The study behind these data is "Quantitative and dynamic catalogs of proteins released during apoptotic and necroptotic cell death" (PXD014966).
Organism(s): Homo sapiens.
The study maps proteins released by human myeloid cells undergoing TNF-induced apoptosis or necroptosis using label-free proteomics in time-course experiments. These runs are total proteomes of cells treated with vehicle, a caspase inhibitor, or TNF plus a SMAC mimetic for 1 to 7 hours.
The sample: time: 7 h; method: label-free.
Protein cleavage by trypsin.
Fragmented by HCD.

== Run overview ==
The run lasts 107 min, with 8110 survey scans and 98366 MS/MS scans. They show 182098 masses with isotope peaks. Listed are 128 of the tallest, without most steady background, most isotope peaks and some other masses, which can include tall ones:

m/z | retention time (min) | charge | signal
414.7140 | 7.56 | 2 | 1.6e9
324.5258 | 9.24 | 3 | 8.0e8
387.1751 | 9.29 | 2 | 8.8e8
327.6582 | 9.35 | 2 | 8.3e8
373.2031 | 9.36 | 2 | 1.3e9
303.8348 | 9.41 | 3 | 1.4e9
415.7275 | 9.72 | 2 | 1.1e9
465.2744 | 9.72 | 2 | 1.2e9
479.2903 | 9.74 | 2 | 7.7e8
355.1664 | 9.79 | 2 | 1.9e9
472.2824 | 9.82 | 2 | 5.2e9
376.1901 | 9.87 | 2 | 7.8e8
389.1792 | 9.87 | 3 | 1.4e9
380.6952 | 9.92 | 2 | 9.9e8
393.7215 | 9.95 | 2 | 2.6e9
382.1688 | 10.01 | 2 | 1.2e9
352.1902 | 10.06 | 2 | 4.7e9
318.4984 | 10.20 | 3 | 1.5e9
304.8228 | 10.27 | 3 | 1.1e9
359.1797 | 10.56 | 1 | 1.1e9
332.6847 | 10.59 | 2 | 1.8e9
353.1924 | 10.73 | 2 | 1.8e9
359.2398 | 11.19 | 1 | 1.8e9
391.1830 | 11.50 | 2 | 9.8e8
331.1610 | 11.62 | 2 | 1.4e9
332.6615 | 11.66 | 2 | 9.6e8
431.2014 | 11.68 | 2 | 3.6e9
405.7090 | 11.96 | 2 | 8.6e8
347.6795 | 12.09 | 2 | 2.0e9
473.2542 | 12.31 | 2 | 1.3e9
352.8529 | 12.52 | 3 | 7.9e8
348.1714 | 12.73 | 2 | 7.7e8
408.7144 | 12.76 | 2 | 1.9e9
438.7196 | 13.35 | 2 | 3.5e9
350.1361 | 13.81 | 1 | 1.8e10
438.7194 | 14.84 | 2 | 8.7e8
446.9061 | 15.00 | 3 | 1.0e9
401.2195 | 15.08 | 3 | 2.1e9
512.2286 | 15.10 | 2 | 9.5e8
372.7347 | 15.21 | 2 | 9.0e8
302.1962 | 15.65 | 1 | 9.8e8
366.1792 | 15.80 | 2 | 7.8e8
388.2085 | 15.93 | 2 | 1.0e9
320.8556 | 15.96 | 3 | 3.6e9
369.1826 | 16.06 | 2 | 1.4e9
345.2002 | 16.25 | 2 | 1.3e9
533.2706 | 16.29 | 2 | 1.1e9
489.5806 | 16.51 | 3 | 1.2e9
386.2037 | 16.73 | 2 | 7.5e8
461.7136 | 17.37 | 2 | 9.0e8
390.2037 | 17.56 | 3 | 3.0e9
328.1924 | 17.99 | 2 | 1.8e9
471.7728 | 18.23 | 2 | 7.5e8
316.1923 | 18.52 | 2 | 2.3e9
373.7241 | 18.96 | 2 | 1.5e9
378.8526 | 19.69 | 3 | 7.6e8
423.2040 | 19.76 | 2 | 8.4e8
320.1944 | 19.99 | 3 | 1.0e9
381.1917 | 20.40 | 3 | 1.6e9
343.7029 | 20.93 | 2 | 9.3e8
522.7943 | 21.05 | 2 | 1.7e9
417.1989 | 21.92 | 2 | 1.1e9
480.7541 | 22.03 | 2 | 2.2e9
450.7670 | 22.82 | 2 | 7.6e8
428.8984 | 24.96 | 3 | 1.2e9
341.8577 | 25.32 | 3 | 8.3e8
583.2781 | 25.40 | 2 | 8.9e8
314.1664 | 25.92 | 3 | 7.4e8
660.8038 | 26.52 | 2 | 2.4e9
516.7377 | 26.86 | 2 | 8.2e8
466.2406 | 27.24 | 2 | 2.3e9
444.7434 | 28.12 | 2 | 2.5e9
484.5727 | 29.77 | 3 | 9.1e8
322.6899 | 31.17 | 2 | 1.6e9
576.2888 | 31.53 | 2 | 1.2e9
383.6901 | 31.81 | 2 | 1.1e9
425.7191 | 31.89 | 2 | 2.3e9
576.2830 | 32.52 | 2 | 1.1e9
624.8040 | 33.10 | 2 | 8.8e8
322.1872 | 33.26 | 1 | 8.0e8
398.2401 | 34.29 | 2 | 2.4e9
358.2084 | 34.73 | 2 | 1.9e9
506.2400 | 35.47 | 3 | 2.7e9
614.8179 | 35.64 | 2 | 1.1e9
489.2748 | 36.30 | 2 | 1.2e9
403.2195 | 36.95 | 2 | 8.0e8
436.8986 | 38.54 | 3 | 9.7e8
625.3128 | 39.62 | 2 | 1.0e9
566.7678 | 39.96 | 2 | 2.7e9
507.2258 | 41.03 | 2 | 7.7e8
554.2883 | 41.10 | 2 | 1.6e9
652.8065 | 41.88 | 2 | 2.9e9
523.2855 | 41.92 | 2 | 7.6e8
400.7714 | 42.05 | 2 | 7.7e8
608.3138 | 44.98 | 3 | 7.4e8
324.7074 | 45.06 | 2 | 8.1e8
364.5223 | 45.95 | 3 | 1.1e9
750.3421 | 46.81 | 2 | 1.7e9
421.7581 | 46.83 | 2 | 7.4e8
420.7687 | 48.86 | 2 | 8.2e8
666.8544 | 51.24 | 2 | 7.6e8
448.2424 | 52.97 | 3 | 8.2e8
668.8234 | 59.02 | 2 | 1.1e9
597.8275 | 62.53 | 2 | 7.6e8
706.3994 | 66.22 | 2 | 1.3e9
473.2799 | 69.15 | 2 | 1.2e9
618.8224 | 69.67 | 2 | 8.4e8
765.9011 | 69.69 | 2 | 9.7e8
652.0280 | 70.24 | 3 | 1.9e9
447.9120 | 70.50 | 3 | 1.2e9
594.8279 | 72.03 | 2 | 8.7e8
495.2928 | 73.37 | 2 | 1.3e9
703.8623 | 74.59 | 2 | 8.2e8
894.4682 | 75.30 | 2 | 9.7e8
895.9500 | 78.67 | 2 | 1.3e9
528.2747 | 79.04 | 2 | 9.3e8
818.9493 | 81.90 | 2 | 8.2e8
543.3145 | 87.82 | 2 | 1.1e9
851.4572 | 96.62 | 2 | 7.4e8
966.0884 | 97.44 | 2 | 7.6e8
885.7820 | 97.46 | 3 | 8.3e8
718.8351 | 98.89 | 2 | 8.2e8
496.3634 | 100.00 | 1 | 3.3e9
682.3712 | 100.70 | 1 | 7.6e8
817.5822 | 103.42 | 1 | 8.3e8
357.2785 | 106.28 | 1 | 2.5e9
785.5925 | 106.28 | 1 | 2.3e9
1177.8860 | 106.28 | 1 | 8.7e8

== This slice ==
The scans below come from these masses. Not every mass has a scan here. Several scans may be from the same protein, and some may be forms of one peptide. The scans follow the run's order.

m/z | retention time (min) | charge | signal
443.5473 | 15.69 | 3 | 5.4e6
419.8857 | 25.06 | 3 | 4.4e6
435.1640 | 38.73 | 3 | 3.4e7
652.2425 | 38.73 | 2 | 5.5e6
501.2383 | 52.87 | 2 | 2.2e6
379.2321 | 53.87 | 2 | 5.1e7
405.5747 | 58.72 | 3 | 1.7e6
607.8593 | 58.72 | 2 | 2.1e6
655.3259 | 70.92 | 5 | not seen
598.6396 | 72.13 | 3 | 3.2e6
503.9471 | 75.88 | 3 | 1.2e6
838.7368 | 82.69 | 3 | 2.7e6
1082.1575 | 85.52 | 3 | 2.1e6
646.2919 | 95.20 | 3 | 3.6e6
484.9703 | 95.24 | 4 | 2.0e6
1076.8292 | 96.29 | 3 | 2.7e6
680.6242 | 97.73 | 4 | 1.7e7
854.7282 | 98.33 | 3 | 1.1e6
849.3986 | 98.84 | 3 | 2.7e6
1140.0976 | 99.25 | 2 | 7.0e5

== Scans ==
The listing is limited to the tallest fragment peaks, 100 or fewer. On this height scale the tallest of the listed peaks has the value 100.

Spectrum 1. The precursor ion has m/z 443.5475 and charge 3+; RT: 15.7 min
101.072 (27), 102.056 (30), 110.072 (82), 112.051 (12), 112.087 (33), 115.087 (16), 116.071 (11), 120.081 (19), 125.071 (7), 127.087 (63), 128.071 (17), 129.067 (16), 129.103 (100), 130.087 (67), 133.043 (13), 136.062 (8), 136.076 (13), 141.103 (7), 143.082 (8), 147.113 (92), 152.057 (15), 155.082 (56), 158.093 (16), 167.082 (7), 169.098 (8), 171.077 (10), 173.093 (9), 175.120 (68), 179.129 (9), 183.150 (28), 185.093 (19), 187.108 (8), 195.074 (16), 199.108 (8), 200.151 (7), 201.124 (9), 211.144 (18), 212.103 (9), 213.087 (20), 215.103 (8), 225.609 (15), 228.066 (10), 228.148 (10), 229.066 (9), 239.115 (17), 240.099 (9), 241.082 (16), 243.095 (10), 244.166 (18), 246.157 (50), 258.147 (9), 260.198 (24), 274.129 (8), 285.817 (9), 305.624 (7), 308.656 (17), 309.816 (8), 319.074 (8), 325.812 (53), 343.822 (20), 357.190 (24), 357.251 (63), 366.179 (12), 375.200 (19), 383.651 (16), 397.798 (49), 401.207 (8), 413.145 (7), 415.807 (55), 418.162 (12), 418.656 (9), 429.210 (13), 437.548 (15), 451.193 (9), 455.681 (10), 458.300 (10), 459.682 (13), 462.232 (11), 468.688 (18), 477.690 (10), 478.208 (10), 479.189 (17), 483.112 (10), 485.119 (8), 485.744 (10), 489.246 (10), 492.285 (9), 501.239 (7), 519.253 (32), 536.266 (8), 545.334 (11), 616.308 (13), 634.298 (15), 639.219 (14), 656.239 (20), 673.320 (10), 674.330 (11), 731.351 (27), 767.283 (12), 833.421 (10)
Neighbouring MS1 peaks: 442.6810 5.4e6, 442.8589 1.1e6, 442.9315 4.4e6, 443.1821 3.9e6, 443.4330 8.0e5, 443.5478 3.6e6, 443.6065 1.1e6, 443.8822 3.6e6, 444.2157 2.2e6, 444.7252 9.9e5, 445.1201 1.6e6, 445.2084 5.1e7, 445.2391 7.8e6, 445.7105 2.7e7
Proposed peptide: QETHC[Carbamidomethyl]QSTPLK
Confidence: secure, 99%
Protein: Anillin (ANLN, Q9NQW6)
Interpreted peaks:
- y1-H2O, 129.10
- y1, 147.11
- immonium H, 110.07
- y1-NH3, 130.09
- y3, 357.25
- immonium E, 102.06
- a1, 101.07
- y2, 260.20
- b4-NH3, 479.19
- b2-NH3, 241.08
- b6-H2O^2+, 383.65
- precursor-H2O^3+, 437.55
- b5-NH3, 639.22
- immonium C(cam), 133.04
- b6-NH3, 767.28
- y5, 545.33
- y7, 833.42
- b8-H2O^2+, 477.69
- y8^2+, 485.74
- b4-H2O, 478.21
- y4, 458.30
- y3^2+, 179.13
- b2-H2O, 240.10
- y9^2+, 536.27

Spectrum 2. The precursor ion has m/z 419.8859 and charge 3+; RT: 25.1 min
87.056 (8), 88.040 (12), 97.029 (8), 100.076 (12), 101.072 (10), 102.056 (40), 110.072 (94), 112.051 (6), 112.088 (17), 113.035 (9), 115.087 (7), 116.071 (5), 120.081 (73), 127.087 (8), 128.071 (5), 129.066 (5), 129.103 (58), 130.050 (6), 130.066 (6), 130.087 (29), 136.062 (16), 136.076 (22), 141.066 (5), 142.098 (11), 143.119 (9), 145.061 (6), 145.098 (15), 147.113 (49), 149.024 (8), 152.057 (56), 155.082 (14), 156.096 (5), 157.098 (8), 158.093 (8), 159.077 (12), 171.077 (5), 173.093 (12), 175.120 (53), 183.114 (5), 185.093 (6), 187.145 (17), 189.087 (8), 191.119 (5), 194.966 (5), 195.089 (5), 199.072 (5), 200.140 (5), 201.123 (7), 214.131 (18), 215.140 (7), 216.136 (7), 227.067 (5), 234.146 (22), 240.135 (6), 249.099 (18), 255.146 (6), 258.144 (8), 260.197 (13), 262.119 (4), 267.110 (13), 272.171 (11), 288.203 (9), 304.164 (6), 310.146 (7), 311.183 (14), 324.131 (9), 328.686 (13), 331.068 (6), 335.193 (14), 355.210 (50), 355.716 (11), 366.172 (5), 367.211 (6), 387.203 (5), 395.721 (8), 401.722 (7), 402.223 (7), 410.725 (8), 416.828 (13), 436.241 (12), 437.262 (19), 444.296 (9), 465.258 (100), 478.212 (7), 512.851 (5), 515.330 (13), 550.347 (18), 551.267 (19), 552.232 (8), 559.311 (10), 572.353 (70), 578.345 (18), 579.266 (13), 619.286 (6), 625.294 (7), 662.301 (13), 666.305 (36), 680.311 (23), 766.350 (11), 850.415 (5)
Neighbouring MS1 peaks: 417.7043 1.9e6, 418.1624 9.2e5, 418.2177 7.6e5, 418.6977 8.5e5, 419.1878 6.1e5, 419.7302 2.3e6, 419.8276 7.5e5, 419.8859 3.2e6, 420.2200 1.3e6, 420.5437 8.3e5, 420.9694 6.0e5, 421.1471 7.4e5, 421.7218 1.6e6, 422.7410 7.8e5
Proposed peptide: RGPPGLEDTTSK
Confidence: secure, 99%
Protein: Ubiquitin carboxyl-terminal hydrolase 19 (USP19, O94966)
Interpreted peaks:
- b5, 465.26
- y1-H2O, 129.10
- y1, 147.11
- immonium E, 102.06
- y1-NH3, 130.09
- y6, 680.31
- y2, 234.15
- a5, 437.26
- y5, 551.27
- b6, 578.35
- b2, 214.13
- a6, 550.35
- immonium R-NH3, 112.09
- b3, 311.18
- y3, 335.19
- y6-H2O, 662.30
- y4, 436.24
- immonium D, 88.04
- y2-H2O, 216.14
- y8, 850.42
- b3^2+, 156.10

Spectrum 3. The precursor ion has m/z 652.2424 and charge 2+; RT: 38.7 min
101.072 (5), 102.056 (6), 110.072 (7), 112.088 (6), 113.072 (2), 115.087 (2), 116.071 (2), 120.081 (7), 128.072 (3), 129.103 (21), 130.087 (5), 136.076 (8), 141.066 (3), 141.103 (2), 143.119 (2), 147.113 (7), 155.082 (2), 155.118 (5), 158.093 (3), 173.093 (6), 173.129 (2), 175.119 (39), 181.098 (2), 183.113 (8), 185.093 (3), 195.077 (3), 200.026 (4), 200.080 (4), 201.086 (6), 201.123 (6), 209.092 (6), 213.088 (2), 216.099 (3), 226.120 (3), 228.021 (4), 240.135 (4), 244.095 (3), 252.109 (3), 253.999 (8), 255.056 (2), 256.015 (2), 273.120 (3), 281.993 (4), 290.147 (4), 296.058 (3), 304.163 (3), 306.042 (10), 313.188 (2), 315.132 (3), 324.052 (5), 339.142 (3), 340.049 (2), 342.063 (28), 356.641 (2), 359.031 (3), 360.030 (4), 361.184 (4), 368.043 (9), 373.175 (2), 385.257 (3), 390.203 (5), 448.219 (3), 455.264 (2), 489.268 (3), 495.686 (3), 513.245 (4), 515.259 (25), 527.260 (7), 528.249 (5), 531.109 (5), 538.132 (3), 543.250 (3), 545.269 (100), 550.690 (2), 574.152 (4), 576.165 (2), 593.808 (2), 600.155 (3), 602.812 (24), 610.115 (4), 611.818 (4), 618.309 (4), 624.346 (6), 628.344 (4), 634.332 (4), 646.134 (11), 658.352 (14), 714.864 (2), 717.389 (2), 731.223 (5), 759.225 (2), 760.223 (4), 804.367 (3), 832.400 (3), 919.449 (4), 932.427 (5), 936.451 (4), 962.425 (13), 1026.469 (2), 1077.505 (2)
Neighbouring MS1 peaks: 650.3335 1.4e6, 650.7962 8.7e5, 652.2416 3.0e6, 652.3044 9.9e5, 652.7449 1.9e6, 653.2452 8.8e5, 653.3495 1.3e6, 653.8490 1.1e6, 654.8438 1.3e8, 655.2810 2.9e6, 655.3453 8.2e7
Proposed peptide: AENYDIPSADR with an iron(III) ion in place of three protons (+52.911 Da); the site is not settled
Confidence: probable, 90%
Protein: Ubiquitin-like modifier-activating enzyme 1 (UBA1, P22314)
Interpreted peaks:
- y5, 545.27
- y1, 175.12
- y6, 658.35
- b5, 646.13
- b3, 368.04
- b2, 254.00
- immonium Y, 136.08
- y5-H2O, 527.26
- immonium R-NH3, 112.09
- a6, 731.22
- y5-NH3, 528.25
- b4, 531.11
- y2, 290.15
- y3, 361.18
- y8, 936.45
- y4, 448.22
- y2-NH3, 273.12
- y1-NH3, 158.09
- b6, 759.23
- a3, 340.05

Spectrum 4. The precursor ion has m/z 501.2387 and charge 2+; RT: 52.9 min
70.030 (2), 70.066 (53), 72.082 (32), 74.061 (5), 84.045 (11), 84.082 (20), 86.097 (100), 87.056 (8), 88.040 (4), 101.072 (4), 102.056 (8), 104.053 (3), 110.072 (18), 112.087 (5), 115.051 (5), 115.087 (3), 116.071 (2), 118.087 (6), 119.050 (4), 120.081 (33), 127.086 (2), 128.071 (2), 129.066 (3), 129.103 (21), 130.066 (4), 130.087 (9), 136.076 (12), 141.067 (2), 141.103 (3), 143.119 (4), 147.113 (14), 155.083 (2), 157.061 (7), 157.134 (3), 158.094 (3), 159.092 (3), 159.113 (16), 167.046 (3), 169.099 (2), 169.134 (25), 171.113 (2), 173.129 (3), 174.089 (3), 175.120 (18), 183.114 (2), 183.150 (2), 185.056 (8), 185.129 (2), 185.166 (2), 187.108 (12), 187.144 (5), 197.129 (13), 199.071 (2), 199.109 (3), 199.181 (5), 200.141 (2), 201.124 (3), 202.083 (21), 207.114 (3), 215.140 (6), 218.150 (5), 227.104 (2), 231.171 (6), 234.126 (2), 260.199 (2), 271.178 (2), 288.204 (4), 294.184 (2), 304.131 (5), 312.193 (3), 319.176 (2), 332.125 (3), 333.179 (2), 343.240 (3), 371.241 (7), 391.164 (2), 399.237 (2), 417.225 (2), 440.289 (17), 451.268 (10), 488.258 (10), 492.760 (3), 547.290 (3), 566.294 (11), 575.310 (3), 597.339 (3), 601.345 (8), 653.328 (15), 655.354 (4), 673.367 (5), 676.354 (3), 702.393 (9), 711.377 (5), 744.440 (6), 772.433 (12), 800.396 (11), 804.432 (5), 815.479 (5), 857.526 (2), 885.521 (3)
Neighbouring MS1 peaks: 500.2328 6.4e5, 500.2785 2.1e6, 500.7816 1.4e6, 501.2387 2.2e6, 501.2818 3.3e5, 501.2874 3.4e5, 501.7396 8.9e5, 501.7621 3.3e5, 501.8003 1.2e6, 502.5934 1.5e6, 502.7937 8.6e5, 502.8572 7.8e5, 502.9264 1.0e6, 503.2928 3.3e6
Proposed peptide: SNFSDYIR
Confidence: secure, 99%
Protein: Ubiquitin-like modifier-activating enzyme 1 (UBA1, P22314)
Interpreted peaks:
- immonium L/I, 86.10
- immonium F, 120.08
- b2, 202.08
- y1, 175.12
- y5, 653.33
- immonium Y, 136.08
- y4, 566.29
- y6, 800.40
- y3, 451.27
- immonium N, 87.06
- b2-NH3, 185.06
- immonium R-NH3, 112.09
- immonium D, 88.04
- y2, 288.20
- y1-NH3, 158.09
- b3-NH3, 332.13
- a2, 174.09
- y2-NH3, 271.18

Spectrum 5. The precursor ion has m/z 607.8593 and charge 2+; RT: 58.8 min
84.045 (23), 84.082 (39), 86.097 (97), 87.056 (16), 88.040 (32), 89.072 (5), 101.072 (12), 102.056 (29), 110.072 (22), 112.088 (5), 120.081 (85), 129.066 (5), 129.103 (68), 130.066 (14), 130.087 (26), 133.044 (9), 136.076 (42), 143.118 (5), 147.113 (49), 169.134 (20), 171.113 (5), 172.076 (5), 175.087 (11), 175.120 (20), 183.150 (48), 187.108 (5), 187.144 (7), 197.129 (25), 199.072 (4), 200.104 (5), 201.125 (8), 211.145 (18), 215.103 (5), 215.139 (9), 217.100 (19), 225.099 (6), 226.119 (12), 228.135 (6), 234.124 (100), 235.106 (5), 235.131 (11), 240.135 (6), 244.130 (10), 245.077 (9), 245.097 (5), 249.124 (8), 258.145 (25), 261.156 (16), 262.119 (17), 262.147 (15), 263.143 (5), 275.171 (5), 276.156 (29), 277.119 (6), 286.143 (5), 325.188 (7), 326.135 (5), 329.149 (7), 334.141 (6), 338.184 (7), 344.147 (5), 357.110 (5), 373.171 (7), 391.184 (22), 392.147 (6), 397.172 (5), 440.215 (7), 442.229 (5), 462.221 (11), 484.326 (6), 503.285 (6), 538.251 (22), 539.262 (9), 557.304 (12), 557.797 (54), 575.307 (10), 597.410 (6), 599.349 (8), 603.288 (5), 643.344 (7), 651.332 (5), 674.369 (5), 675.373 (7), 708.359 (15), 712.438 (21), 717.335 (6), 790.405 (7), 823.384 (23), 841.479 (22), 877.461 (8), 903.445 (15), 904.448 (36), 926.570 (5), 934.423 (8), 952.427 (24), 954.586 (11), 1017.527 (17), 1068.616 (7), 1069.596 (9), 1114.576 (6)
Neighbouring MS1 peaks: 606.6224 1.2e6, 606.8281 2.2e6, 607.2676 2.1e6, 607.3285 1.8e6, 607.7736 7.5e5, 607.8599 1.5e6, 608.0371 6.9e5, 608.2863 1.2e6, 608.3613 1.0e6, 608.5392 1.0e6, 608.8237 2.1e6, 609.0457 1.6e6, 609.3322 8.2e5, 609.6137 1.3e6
Proposed peptide: RTLLIDELNK
Confidence: secure, 99%
Protein: Anillin (ANLN, Q9NQW6)
Interpreted peaks:
- immonium L/I, 86.10
- y1-H2O, 129.10
- y1, 147.11
- immonium K-NH3, 84.08
- immonium D, 88.04
- immonium E, 102.06
- y1-NH3, 130.09
- immonium E-H2O, 84.05
- b7, 841.48
- b6, 712.44
- y2, 261.16
- immonium N, 87.06
- y2-NH3, 244.13
- precursor-NH3^2+, 599.35
- b9, 1068.62
- b5, 597.41
- y4, 503.29
- b4, 484.33
- immonium R-NH3, 112.09
Apparently also in the isolation window: NFEDVAFDEK (2+), giving b2 262.12, y2 276.16, y3 391.18, y4 538.25, y6 708.36, y7 823.38, y8 952.43

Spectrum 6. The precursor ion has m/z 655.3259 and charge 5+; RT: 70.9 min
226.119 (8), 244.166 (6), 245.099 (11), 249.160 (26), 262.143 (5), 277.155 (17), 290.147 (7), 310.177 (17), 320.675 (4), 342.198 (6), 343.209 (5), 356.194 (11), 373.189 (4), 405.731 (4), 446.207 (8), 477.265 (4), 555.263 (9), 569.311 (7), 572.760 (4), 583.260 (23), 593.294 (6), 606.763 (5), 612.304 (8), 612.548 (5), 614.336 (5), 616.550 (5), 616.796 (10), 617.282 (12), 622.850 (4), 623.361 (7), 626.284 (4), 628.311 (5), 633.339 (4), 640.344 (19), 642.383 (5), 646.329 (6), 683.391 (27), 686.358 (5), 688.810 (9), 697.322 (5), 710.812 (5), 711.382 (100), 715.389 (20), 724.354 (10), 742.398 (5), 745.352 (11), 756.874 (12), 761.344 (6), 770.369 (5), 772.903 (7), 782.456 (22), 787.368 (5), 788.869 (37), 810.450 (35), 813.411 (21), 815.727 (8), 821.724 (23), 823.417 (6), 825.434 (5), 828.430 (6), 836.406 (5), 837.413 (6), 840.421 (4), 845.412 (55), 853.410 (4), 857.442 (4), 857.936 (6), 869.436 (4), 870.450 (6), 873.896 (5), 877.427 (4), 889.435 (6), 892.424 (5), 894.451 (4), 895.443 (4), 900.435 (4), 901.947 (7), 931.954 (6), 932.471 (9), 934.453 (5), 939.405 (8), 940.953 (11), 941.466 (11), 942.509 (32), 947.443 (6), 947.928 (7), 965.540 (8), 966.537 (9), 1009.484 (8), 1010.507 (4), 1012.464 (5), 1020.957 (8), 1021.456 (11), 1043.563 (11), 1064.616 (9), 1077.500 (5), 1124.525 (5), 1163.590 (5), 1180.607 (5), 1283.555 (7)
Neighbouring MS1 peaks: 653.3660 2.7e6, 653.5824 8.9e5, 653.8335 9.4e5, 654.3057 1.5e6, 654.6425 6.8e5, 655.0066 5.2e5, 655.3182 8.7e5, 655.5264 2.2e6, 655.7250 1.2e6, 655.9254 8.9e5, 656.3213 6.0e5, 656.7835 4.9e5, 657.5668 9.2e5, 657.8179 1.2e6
Proposed peptide: VSRPEAAVPGYQHPSEAMNAHTPQFFIYK
Confidence: secure, 99%
Protein: Ubiquitin carboxyl-terminal hydrolase 19 (USP19, O94966)
Interpreted peaks:
- b7, 711.38
- b8, 810.45
- y7, 942.51
- internal PGYQH, 583.26
- y21^3+, 821.72
- a8, 782.46
- b6, 640.34
- y2, 310.18
- y4-NH3^2+, 277.16
- y8, 1043.56
- y16^2+, 940.95
- b7^2+, 356.19
- y17^2+, 1009.48
- internal PGYQ, 446.21
- b5, 569.31
- y16-H2O^2+, 931.95
- y6-NH3, 828.43
- y9, 1180.61
- y19^3+, 770.37
- y15^2+, 892.42
- y9-NH3, 1163.59
- b3, 343.21
- internal PQF, 373.19
- internal PQFFI, 633.34
- b8^2+, 405.73
- b6^2+, 320.68
- b16^2+, 853.41

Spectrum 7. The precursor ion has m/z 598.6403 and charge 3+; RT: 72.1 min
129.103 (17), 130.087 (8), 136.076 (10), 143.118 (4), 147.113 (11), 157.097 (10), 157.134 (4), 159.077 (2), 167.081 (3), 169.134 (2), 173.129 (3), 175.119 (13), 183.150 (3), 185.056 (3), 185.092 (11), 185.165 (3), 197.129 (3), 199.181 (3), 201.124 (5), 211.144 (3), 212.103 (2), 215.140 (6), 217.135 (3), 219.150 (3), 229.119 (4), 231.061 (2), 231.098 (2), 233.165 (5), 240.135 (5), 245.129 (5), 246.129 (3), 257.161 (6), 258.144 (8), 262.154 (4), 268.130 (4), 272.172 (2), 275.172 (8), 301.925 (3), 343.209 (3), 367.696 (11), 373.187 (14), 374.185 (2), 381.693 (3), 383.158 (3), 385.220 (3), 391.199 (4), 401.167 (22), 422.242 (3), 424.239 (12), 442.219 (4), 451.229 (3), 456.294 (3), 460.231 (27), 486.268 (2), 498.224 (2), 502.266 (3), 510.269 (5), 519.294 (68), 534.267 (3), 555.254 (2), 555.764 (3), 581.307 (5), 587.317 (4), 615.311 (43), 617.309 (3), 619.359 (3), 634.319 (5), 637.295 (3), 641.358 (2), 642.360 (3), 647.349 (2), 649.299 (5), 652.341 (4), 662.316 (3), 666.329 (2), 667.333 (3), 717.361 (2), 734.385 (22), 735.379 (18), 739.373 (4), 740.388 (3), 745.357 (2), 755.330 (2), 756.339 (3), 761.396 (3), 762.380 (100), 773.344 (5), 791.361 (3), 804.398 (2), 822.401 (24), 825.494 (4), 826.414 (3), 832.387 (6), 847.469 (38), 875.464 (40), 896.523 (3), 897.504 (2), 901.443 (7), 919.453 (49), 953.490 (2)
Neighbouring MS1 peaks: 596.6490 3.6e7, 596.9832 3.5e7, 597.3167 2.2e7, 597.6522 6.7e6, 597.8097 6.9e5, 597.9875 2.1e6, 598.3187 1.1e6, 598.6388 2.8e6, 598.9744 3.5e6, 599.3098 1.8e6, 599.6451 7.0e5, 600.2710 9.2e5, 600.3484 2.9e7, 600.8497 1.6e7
Proposed peptide: IDRTEFIPSTDPFQK
Confidence: secure, 99%
Protein: Coiled-coil domain-containing protein 134 (CCDC134, Q9H6E4)
Interpreted peaks:
- b6, 762.38
- y4, 519.29
- y8, 919.45
- b5, 615.31
- b7, 875.46
- a7, 847.47
- y8^2+, 460.23
- y7, 822.40
- internal PSTD, 401.17
- a6, 734.39
- y1-H2O, 129.10
- internal PFQ, 373.19
- y1, 147.11
- internal PS, 185.09
- internal PS-CO, 157.10
- y2-NH3, 258.14
- y2, 275.17
- y1-NH3, 130.09
- y8-H2O, 901.44
- y2-H2O, 257.16
- a2, 201.12
- y5, 634.32
- internal PF, 245.13
- y10-H2O^2+, 581.31
- a5, 587.32
- b2, 229.12
- internal PS-H2O, 167.08
- y3, 422.24
- internal PF-CO, 217.14
- b6^2+, 381.69
- internal RTEF, 534.27
- b3, 385.22
- y8-H2O^2+, 451.23
- internal IP-CO, 183.15
- y4-NH3, 502.27
- internal IP, 211.14
- b4, 486.27
- y7-H2O, 804.40
- internal TE, 231.10
- y6-H2O, 717.36
- internal PSTDP, 498.22
- b6-NH3, 745.36

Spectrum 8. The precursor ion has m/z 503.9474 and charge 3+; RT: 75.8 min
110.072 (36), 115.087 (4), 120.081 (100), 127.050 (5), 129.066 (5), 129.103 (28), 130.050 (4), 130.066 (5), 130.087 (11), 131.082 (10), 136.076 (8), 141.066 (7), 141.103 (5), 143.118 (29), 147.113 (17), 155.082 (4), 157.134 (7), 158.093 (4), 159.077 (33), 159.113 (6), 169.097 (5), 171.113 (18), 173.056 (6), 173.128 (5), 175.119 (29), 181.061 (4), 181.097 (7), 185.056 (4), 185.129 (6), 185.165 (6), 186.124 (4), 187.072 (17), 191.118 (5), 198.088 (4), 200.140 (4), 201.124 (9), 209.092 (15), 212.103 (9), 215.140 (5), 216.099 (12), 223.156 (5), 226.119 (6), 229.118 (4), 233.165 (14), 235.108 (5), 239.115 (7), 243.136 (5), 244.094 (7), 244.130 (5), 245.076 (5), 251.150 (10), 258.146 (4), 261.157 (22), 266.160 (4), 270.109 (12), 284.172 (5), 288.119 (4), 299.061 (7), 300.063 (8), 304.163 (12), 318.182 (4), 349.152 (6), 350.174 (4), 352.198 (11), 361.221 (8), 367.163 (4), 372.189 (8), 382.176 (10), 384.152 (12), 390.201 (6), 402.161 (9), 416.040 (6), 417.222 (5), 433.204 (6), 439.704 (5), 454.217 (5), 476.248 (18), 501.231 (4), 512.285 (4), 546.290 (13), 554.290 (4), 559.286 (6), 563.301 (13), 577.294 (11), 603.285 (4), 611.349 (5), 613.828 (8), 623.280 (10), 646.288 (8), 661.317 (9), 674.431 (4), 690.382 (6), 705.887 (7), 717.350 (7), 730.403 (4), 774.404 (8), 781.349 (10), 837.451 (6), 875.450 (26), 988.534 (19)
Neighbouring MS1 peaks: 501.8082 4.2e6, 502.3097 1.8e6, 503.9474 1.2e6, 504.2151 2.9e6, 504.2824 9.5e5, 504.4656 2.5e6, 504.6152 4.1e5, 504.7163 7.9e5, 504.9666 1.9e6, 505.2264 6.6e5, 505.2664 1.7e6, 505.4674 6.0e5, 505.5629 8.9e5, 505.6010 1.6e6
Proposed peptide: VALTHLTLDLEER
Confidence: secure, 99%
Protein: Centrosome-associated protein CEP250 (CEP250, Q9BV73)
Interpreted peaks:
- immonium H, 110.07
- a2, 143.12
- y1, 175.12
- y7, 875.45
- y8, 988.53
- b2, 171.11
- y4, 546.29
- y9^2+, 563.30
- y2, 304.16
- internal LTH, 352.20
- y5, 661.32
- y6, 774.40
- y10^2+, 613.83
- y12^2+, 705.89
- y3, 433.20
- y1-NH3, 158.09
- y9-H2O^2+, 554.29

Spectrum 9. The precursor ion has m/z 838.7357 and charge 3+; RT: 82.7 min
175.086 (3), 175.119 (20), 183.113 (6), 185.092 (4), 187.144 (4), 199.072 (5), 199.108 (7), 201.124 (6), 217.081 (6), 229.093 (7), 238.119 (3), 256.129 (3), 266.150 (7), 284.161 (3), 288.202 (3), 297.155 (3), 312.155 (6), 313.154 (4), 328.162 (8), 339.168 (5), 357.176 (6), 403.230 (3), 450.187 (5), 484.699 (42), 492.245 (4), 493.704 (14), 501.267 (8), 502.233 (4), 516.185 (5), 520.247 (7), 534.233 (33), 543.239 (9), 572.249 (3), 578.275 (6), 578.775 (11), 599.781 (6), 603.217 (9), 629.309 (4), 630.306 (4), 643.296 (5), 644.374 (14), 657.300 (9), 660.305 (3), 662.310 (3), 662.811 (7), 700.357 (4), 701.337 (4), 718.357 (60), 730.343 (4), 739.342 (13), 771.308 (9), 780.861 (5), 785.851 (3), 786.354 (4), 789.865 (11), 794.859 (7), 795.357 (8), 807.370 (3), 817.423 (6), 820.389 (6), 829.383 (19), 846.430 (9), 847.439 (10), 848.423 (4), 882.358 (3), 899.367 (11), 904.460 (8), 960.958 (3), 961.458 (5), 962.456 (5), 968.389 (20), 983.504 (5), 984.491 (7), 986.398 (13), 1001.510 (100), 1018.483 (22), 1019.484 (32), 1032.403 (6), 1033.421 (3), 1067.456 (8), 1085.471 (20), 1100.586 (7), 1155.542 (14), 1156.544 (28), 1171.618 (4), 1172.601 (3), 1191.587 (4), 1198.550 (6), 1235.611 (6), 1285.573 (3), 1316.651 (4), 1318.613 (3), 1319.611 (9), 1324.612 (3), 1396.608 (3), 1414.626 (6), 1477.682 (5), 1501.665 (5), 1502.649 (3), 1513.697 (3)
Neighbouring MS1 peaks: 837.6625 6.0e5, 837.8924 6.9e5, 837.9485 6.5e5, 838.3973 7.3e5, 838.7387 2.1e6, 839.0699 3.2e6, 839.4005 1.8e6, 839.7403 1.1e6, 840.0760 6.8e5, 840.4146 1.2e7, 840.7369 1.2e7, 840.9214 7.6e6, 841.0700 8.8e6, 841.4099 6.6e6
Proposed peptide: PGSNC[Carbamidomethyl]SPAQSVLSEVPSVPTNGMAK
Confidence: secure, 99%
Protein: Ubiquitin-like modifier-activating enzyme 1 (UBA1, P22314)
Interpreted peaks:
- y10, 1001.51
- y7, 718.36
- b11, 1085.47
- b10-H2O, 968.39
- b10, 986.40
- b9, 899.37
- b6, 603.22
- b8, 771.31
- b11-H2O, 1067.46
- y9, 904.46
- y5, 520.25
- y11, 1100.59
- internal VPS-H2O, 266.15
- y10-NH3, 984.49
- b12, 1198.55
- y8, 817.42
- y2-NH3, 201.12
- b14, 1414.63
- y10-H2O, 983.50
- b5, 516.19
- y10-H2O^2+, 492.25
- y13, 1316.65
- y7-NH3, 701.34
- internal PTNGMA, 572.25
- internal VPS, 284.16
- internal PAQ, 297.16
- b15, 1513.70
- internal SPA-H2O, 238.12
- b14-H2O, 1396.61
- b13, 1285.57
- internal SPA, 256.13

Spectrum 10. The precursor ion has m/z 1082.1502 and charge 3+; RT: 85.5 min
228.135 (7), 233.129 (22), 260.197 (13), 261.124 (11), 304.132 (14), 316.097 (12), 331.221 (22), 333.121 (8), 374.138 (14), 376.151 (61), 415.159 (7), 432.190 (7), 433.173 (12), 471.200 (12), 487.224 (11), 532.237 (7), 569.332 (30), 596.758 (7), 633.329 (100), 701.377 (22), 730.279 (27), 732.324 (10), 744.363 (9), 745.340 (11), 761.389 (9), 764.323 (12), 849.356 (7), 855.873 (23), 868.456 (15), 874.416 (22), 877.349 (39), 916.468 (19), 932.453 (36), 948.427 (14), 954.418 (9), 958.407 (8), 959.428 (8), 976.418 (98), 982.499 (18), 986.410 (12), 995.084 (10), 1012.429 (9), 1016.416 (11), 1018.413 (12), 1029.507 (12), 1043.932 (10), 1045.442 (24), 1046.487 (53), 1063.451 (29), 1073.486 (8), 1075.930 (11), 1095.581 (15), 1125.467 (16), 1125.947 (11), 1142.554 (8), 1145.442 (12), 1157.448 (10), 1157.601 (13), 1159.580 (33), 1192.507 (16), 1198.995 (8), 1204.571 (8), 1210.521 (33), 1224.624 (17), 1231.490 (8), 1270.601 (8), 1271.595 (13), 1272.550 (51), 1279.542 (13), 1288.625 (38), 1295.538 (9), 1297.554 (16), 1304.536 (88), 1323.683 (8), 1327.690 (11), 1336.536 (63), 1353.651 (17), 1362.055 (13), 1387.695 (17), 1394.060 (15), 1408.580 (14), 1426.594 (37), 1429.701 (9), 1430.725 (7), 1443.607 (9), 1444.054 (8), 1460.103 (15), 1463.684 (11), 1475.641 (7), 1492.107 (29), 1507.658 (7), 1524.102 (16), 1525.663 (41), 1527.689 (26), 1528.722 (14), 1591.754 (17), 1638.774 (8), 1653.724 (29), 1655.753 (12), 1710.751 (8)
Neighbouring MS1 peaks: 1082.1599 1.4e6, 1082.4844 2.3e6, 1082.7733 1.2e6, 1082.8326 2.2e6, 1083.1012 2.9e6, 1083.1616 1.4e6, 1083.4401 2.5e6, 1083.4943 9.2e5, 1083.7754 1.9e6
Proposed peptide: HGFESGDFVSFSEVQGM[Oxidation]VELNGNQPM[Oxidation]EIK
Confidence: probable, 90%
Protein: Ubiquitin-like modifier-activating enzyme 1 (UBA1, P22314)
Interpreted peaks:
- y5, 633.33
- b9, 976.42
- y9, 1046.49
- b14, 1525.66
- b8, 877.35
- y11, 1288.63
- b13, 1426.59
- y8, 932.45
- b11, 1210.52
- y10, 1159.58
- y5-CH4SO, 569.33
- b10, 1063.45
- b15, 1653.72
- b7, 730.28
- b10-H2O, 1045.44
- b16^2+, 855.87
- y9-CH4SO, 982.50
- y11-CH4SO, 1224.62
- y14, 1591.75
- y12, 1387.70
- b12, 1297.55
- b11-H2O, 1192.51
- y10-CH4SO, 1095.58
- y8-CH4SO, 868.46
- a9, 948.43
- internal GM[Oxidation]V, 304.13
- internal PM[Oxidation]E, 374.14
- b13-H2O, 1408.58
- b12-H2O, 1279.54
- y2, 260.20
- y11-NH3, 1271.60
- internal GM[Oxidation]VE, 433.17
- b4, 471.20
- internal PM[Oxidation]EI, 487.22
- y6, 761.39
- y6-NH3, 744.36
- internal QGM[Oxidation], 333.12
- y10-NH3, 1142.55
- b9-H2O, 958.41
- b16, 1710.75
- internal VQ, 228.14
- b11-H2O^2+, 596.76
- b14-H2O, 1507.66
- a8, 849.36
- internal VQGM[Oxidation], 432.19

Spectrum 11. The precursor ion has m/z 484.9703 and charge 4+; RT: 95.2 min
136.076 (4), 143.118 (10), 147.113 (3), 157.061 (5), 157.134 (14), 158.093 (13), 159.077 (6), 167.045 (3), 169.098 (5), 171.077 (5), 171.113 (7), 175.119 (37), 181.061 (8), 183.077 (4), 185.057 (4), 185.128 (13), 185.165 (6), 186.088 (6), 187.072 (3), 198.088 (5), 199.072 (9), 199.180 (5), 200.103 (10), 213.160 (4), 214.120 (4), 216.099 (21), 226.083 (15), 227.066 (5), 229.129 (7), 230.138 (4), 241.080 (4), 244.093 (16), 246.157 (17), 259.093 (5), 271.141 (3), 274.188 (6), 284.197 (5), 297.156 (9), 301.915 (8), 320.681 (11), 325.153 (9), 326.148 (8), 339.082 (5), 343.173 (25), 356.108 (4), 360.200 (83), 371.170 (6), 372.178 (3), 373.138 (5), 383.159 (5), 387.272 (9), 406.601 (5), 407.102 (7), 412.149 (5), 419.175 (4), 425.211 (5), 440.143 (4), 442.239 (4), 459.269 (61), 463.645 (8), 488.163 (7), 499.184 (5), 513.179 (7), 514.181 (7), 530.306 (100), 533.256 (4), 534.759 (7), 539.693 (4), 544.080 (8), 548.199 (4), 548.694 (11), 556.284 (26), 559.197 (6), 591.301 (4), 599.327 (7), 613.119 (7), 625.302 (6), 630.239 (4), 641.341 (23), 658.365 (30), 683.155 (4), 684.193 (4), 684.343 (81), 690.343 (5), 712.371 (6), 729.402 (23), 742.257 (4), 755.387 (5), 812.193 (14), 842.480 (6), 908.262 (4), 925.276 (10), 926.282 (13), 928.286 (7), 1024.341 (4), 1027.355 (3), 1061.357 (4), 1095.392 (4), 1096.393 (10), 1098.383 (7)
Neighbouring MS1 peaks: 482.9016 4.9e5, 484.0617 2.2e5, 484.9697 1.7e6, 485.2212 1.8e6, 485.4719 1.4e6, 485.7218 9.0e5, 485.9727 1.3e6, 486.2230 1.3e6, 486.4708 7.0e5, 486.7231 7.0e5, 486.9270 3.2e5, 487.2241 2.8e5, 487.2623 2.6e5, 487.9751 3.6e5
Proposed peptide: NEEDAAELVALAQAVNAR and an iron(III) ion in place of three protons (+52.911 Da), position not fixed by the fragments
Confidence: probable, 90%
Protein: Ubiquitin-like modifier-activating enzyme 1 (UBA1, P22314)
Interpreted peaks:
- y5, 530.31
- y3, 360.20
- y4, 459.27
- y1, 175.12
- y6, 658.37
- y3-NH3, 343.17
- y6-NH3, 641.34
- y7, 729.40
- a2, 216.10
- y2, 246.16
- b2, 244.09
- b2-H2O, 226.08
- b7, 812.19
- internal AL-CO, 157.13
- y1-NH3, 158.09
- internal AL, 185.13
- b8, 925.28
- internal VA-CO, 143.12
- internal AQ, 200.10
- y2-NH3, 229.13
- b4, 488.16
- internal VA, 171.11
- y8, 842.48
- internal LV-CO, 185.17
- y7-NH3, 712.37
- b5, 559.20
- internal NA, 186.09
- internal DA-CO, 159.08
- internal LVA, 284.20
- b2-NH3, 227.07
- b3, 373.14
- internal EE, 259.09
- b3-NH3, 356.11
- y4^2+, 230.14
- internal LV, 213.16
- b10, 1095.39
- b6, 630.24
- internal EE-H2O, 241.08
- y4-NH3, 442.24
- b9, 1024.34
- internal VN, 214.12
- internal AQA, 271.14
- internal DA, 187.07

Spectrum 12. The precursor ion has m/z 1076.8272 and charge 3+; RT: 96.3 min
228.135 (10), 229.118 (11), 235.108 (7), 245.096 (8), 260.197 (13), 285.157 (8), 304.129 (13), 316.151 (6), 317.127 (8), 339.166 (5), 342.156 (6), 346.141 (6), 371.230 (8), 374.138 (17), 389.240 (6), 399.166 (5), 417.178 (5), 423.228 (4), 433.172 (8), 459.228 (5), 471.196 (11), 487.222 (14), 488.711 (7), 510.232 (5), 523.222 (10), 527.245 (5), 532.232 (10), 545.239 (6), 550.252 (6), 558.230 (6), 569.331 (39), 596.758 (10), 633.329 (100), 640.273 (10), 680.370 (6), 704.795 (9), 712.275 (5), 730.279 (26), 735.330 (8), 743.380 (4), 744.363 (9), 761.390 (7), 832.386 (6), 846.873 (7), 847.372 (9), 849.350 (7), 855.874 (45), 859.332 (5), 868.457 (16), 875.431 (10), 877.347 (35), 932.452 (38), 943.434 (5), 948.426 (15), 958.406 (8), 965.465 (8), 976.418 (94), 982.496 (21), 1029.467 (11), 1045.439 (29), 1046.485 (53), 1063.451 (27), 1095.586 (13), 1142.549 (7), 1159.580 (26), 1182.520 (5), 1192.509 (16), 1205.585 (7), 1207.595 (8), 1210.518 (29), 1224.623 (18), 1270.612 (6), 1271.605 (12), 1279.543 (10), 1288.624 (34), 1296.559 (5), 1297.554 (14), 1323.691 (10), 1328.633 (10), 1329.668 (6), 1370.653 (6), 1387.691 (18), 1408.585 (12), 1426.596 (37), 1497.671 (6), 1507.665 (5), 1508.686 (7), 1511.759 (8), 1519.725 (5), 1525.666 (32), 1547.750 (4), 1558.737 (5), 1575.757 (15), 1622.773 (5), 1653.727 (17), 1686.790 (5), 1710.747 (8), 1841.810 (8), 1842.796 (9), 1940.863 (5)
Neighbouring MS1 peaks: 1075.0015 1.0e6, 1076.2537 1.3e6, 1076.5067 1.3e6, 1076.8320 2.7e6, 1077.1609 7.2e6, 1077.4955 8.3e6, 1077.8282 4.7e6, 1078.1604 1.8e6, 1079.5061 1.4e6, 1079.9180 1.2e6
Relative to scan 10, this peptide measures about 15.97 Da lighter. Recurring here: scan 10's y2, y5, y6, y8, y9, y10, y11 and y12. Shifted by that mass: scan 10's y14 to 1575.76.
Proposed peptide: HGFESGDFVSFSEVQGMVELNGNQPM[Oxidation]EIK
Confidence: secure, 99%
Protein: Ubiquitin-like modifier-activating enzyme 1 (UBA1, P22314)
Interpreted peaks:
- y5, 633.33
- b9, 976.42
- y9, 1046.49
- b16^2+, 855.87
- y5-CH4SO, 569.33
- y8, 932.45
- b13, 1426.60
- b8, 877.35
- y11, 1288.62
- b14, 1525.67
- b11, 1210.52
- b10-H2O, 1045.44
- b10, 1063.45
- b7, 730.28
- y10, 1159.58
- y9-CH4SO, 982.50
- y12, 1387.69
- y11-CH4SO, 1224.62
- internal PM[Oxidation]E, 374.14
- b15, 1653.73
- y8-CH4SO, 868.46
- b11-H2O, 1192.51
- a9, 948.43
- y14, 1575.76
- internal PM[Oxidation]EI, 487.22
- b12, 1297.55
- y2, 260.20
- y10-CH4SO, 1095.59
- b13-H2O, 1408.59
- y11-NH3, 1271.61
- internal EV, 229.12
- y9-NH3, 1029.47
- b4, 471.20
- y7, 875.43
- b11-H2O^2+, 596.76
- internal VQ, 228.14
- b10-H2O^2+, 523.22
- b12-H2O, 1279.54
- b10^2+, 532.23
- b12-H2O^2+, 640.27
- y12-CH4SO, 1323.69
- b16-NH3^2+, 847.37
- y6-NH3, 744.36
- b13-H2O^2+, 704.80
- b16, 1710.75
- internal PM[Oxidation], 245.10
- b9-H2O, 958.41
- internal VQG, 285.16
- y14-CH4SO, 1511.76
- y3-H2O, 371.23
- internal QGM, 317.13
- y6, 761.39
- b16-H2O^2+, 846.87
- y27-H2O^2+, 1508.69
- y10-NH3, 1142.55
- internal SF, 235.11
- a8, 849.35
- b9^2+, 488.71
- y3, 389.24
- b5, 558.23
- y12-NH3, 1370.65
- b3, 342.16
- y11-H2O, 1270.61
- internal SEV, 316.15
- a14, 1497.67
- b14-H2O, 1507.67
- y14-NH3, 1558.74
- internal GMVE, 417.18
- b18, 1940.86
- b7-H2O, 712.28
- y15-NH3, 1686.79
- a11, 1182.52
- b8-H2O, 859.33
- y6-H2O, 743.38

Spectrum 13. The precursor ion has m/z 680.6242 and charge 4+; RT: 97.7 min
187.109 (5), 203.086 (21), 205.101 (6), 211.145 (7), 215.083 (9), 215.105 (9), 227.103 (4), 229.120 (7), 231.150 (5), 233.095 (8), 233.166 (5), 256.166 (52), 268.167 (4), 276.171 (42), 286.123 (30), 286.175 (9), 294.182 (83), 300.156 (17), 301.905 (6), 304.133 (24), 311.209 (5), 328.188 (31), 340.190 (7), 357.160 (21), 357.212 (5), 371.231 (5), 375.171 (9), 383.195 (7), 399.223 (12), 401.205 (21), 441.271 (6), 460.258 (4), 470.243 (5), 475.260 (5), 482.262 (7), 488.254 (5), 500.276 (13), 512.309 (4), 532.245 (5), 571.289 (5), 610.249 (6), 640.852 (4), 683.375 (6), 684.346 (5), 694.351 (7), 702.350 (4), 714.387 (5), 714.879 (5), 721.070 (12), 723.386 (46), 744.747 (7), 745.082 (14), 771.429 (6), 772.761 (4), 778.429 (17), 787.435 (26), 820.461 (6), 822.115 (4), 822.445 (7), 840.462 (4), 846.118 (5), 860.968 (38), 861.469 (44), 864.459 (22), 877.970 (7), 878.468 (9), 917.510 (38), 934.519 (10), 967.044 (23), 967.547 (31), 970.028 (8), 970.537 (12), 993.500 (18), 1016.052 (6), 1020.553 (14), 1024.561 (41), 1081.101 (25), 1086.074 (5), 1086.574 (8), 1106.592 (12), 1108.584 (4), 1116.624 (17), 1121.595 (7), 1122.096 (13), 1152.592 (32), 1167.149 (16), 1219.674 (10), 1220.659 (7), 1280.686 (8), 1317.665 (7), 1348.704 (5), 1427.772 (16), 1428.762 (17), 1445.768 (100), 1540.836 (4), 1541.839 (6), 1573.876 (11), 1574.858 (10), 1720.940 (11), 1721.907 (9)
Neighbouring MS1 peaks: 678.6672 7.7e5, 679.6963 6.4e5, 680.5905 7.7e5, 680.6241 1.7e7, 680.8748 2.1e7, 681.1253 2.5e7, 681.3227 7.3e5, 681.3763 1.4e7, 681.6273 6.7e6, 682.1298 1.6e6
Proposed peptide: ALAMTALDVIFKPELLEGIREDFK
Confidence: secure, 99%
Protein: Xaa-Arg dipeptidase (PM20D2, Q8IYS1)
Interpreted peaks:
- y12, 1445.77
- y2, 294.18
- b3, 256.17
- y12^2+, 723.39
- y14^2+ isotope, 861.47
- y2-H2O, 276.17
- y17^2+, 1024.56
- y14^2+, 860.97
- y15^2+, 917.51
- y16^2+ isotope, 967.55
- internal LDV, 328.19
- internal AMT-H2O, 286.12
- y13^2+, 787.44
- y18^2+, 1081.10
- internal AMT, 304.13
- y16^2+, 967.04
- y7, 864.46
- internal AM, 203.09
- internal TALD, 401.21
- y8, 993.50
- y20^3+, 778.43
- y19^2+, 1116.62
- internal ALD, 300.16
- y20^2+, 1167.15
- y19^3+ isotope, 745.08
- internal ALDV, 399.22
- y9, 1106.59
- y18^3+, 721.07
- y14, 1720.94
- y13, 1573.88
- y10, 1219.67
- internal AMTA, 375.17
- internal TAL, 286.18
- internal MT, 233.10
- y21^3+ isotope, 822.45
- y19^3+, 744.75
- y5, 694.35
- internal PEL, 340.19
- internal LD, 229.12
- y17-NH3^2+, 1016.05
- internal MT-CO, 205.10
- y17^3+, 683.38
- internal LDVI, 441.27
- y11, 1348.70
- b5, 488.25
- internal DVIF, 475.26
- y12-H2O^2+, 714.39
- b5-H2O, 470.24
- y12-NH3^2+, 714.88
- internal TAL-H2O, 268.17
- a5, 460.26
- internal PE, 227.10
- y21^3+, 822.12

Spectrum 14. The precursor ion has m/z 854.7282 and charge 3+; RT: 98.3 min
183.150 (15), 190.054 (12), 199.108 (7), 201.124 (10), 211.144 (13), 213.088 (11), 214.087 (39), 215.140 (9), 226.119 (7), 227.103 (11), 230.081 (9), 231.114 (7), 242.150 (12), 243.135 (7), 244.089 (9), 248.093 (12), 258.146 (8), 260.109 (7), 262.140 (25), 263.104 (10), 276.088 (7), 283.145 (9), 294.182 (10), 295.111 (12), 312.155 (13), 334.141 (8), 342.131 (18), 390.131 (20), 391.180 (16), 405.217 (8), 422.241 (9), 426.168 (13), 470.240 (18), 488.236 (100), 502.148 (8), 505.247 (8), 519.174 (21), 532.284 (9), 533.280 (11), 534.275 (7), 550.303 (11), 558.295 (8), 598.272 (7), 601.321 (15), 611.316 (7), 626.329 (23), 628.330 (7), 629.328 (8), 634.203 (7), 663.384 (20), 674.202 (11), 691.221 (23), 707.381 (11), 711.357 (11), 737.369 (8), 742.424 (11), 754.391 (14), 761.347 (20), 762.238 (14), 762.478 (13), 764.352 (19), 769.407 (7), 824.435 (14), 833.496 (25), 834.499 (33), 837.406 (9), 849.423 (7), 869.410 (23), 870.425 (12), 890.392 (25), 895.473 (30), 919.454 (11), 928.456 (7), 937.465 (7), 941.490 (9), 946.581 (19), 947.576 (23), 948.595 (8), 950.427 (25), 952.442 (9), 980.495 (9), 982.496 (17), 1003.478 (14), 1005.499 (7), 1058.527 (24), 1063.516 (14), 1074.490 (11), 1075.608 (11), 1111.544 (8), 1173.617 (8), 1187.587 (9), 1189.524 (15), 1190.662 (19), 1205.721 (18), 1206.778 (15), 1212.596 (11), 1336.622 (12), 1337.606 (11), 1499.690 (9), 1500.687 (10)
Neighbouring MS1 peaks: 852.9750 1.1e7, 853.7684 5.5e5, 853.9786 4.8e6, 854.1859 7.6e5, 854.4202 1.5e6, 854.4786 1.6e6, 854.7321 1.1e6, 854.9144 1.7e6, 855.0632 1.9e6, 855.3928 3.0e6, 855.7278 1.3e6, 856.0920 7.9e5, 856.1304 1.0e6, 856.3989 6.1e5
Proposed peptide: FM[Oxidation]PIMQWLYFDALEC[Carbamidomethyl]LPEDK
Confidence: secure, 98%
Protein: Ubiquitin-like modifier-activating enzyme 1 (UBA1, P22314)
Interpreted peaks:
- y4, 488.24
- y7, 890.39
- y2, 262.14
- b7, 950.43
- y6, 761.35
- b6, 764.35
- internal PED, 342.13
- internal PIMQ, 470.24
- y3, 391.18
- y5, 601.32
- y10, 1189.52
- b8, 1063.52
- y8, 1003.48
- internal YFD, 426.17
- y11, 1336.62
- b2, 295.11
- y12 isotope, 1500.69
- y12, 1499.69
- b4, 505.25
- internal FDA, 334.14
- internal PIMQWL, 769.41
- b2-CH4SO, 231.11

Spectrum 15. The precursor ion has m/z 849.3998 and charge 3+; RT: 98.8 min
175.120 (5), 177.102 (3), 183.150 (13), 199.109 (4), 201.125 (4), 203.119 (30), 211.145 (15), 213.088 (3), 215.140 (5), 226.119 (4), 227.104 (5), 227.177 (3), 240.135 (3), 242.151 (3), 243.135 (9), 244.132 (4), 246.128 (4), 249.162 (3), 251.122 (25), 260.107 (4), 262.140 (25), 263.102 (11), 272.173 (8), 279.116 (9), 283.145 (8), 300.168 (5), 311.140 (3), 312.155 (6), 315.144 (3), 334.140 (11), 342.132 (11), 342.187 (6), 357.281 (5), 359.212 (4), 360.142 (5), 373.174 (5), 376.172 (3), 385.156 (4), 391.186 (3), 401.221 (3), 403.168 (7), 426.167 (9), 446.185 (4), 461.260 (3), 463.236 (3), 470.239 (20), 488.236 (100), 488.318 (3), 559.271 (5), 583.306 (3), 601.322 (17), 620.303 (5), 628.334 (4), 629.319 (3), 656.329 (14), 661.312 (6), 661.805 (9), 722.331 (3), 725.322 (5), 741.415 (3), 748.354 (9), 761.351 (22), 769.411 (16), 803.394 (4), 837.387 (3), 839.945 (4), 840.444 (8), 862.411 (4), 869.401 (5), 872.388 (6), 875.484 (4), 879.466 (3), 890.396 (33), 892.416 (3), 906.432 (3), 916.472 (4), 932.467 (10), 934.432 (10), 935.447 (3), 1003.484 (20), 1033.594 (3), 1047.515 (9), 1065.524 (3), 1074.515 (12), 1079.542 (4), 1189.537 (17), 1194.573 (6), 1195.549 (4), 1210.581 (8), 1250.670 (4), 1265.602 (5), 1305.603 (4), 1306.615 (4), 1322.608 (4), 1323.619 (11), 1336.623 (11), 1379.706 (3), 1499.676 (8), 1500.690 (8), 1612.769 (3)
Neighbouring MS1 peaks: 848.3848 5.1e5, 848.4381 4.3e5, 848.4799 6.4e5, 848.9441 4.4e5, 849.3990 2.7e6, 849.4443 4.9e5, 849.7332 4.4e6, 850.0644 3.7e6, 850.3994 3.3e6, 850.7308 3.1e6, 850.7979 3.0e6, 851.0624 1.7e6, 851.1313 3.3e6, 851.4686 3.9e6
Compared with scan 14, this peptide measures about 15.99 Da lighter. The peaks in common include that scan's y4, y5, y6, y7, y8, y10, y11 and y12. Moved by the same mass: that scan's b6 to 748.35, b7 to 934.43, b8 to 1047.52.
Proposed peptide: FMPIMQWLYFDALEC[Carbamidomethyl]LPEDK
Confidence: secure, 99%
Protein: Ubiquitin-like modifier-activating enzyme 1 (UBA1, P22314)
Interpreted peaks:
- y4, 488.24
- y7, 890.40
- y2, 262.14
- a2, 251.12
- y6, 761.35
- y8, 1003.48
- y5, 601.32
- y10, 1189.54
- internal PIMQWL, 769.41
- internal PI, 211.15
- internal PIMQW, 656.33
- internal PI-CO, 183.15
- y9, 1074.52
- internal PED, 342.13
- internal FDA, 334.14
- y11, 1336.62
- internal FD, 263.10
- b7, 934.43
- b8, 1047.52
- internal YFD, 426.17
- b2, 279.12
- internal LE, 243.14
- b6, 748.35
- internal YF-CO, 283.15
- y12 isotope, 1500.69
- b9, 1210.58
- y12, 1499.68
- internal LEC[Carbamidomethyl], 403.17
- internal MPI, 342.19
- y7-H2O, 872.39
- y3-H2O, 373.17
- internal PE, 227.10
- b5, 620.30
- internal IMQW, 559.27
- internal LE-CO, 215.14
- internal MQ, 260.11
- internal MQW, 446.19
- y2-H2O, 244.13
- internal LEC[Carbamidomethyl]-H2O, 385.16
- internal PE-CO, 199.11
- y3, 391.19
- b3, 376.17
- internal YF, 311.14
- internal WLY, 463.24
- y5-H2O, 583.31
- a7, 906.43
- y13, 1612.77
- internal QW, 315.14

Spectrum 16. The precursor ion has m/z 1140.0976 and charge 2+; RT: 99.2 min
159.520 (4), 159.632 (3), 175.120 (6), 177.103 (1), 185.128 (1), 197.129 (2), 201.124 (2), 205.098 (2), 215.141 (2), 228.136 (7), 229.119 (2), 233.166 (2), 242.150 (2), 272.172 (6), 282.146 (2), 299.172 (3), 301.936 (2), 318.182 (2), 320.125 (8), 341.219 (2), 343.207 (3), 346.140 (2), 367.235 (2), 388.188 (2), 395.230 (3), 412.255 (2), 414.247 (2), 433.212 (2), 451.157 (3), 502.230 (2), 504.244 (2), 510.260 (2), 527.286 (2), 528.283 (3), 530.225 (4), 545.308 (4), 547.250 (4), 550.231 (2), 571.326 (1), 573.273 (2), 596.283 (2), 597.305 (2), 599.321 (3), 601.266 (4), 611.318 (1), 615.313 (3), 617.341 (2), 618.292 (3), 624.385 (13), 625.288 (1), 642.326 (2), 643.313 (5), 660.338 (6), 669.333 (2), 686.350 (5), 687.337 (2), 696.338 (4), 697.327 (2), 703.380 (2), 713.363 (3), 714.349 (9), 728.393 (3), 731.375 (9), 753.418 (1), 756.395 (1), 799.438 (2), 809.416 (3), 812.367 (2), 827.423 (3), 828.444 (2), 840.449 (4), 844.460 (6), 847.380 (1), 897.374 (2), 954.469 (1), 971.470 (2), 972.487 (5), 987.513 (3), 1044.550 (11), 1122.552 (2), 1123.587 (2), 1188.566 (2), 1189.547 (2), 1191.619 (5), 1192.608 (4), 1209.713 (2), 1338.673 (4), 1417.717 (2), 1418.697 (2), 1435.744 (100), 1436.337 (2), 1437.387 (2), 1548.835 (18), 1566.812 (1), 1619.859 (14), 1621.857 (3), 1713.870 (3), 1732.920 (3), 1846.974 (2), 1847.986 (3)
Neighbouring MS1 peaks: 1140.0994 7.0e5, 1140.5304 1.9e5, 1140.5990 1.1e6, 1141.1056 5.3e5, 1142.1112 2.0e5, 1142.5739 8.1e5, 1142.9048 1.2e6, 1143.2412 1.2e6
Proposed peptide: N[Deamidated]GFLNLALPFFGFSEPLAAPR
Confidence: probable, 85%
Also possible: another sequence or form (outside chance, 15%)
Protein: Ubiquitin-like modifier-activating enzyme 1 (UBA1, P22314)
Interpreted peaks:
- y13, 1435.74
- y14, 1548.84
- y15, 1619.86
- y6, 624.39
- y10, 1044.55
- b7-NH3, 714.35
- b7, 731.38
- b3, 320.13
- internal LN, 228.14
- y1, 175.12
- b6, 660.34
- y2, 272.17
- b8, 844.46
- b6-NH3, 643.31
- y11, 1191.62
- b5-NH3, 530.23
- y8, 840.45
- y12, 1338.67
- b5, 547.25
- y3, 343.21
- internal NLA, 299.17
- b8-NH3, 827.42
- y9, 987.51
- y16, 1732.92
- b7-H2O, 713.36
- y17 isotope, 1847.99
- internal LNLA, 412.26
- internal LNL, 341.22
- y17, 1846.97
- y13-NH3, 1418.70
- internal GFL, 318.18
- y4, 414.25
- a7, 703.38
- b4, 433.21
- internal GF, 205.10
- y13-H2O, 1417.72
- b6-H2O, 642.33
- internal GF-CO, 177.10
- internal LA, 185.13
- y7, 753.42

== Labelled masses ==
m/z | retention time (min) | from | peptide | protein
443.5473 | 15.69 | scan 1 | QETHC[Carbamidomethyl]QSTPLK | ANLN
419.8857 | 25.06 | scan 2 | RGPPGLEDTTSK | USP19
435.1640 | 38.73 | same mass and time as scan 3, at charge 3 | AENYDIPSADR plus an iron(III) ion in place of three protons (+52.911 Da), site not determined | UBA1
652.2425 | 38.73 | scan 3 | AENYDIPSADR + an iron(III) ion in place of three protons (+52.911 Da) (site open) | UBA1
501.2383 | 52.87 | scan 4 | SNFSDYIR | UBA1
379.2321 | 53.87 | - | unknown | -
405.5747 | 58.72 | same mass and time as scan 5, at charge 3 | RTLLIDELNK | ANLN
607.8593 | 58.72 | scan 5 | RTLLIDELNK | ANLN
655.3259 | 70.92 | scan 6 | VSRPEAAVPGYQHPSEAMNAHTPQFFIYK | USP19
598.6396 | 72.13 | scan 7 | IDRTEFIPSTDPFQK | CCDC134
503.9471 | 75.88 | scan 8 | VALTHLTLDLEER | CEP250
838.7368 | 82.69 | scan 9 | PGSNC[Carbamidomethyl]SPAQSVLSEVPSVPTNGMAK | UBA1
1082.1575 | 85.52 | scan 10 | HGFESGDFVSFSEVQGM[Oxidation]VELNGNQPM[Oxidation]EIK | UBA1
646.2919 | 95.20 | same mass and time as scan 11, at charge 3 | NEEDAAELVALAQAVNAR + an iron(III) ion in place of three protons (+52.911 Da) (site open) | UBA1
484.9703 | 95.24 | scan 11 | NEEDAAELVALAQAVNAR plus an iron(III) ion in place of three protons (+52.911 Da), site not determined | UBA1
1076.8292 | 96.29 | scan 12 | HGFESGDFVSFSEVQGMVELNGNQPM[Oxidation]EIK | UBA1
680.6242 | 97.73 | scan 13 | ALAMTALDVIFKPELLEGIREDFK | PM20D2
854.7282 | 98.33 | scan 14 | FM[Oxidation]PIMQWLYFDALEC[Carbamidomethyl]LPEDK | UBA1
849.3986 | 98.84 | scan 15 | FMPIMQWLYFDALEC[Carbamidomethyl]LPEDK | UBA1
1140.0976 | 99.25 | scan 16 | N[Deamidated]GFLNLALPFFGFSEPLAAPR | UBA1

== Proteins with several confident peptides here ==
- Scans 1 and 5: 2 peptides of Anillin (ANLN, Q9NQW6). These scans cover residues 465-475 and 770-779 of its 1124 residues.
- Scans 2 and 6: 2 peptides of Ubiquitin carboxyl-terminal hydrolase 19 (USP19, O94966). These scans cover residues 12-23 and 965-993 of its 1318 residues.
- Scans 3, 4, 9, 10, 11, 12, 14, 15 and 16: 7 peptides of Ubiquitin-like modifier-activating enzyme 1 (UBA1, P22314). These scans cover residues 19-43, 240-268, 281-288, 351-368, 417-436, 870-880 and 924-944 of its 1058 residues.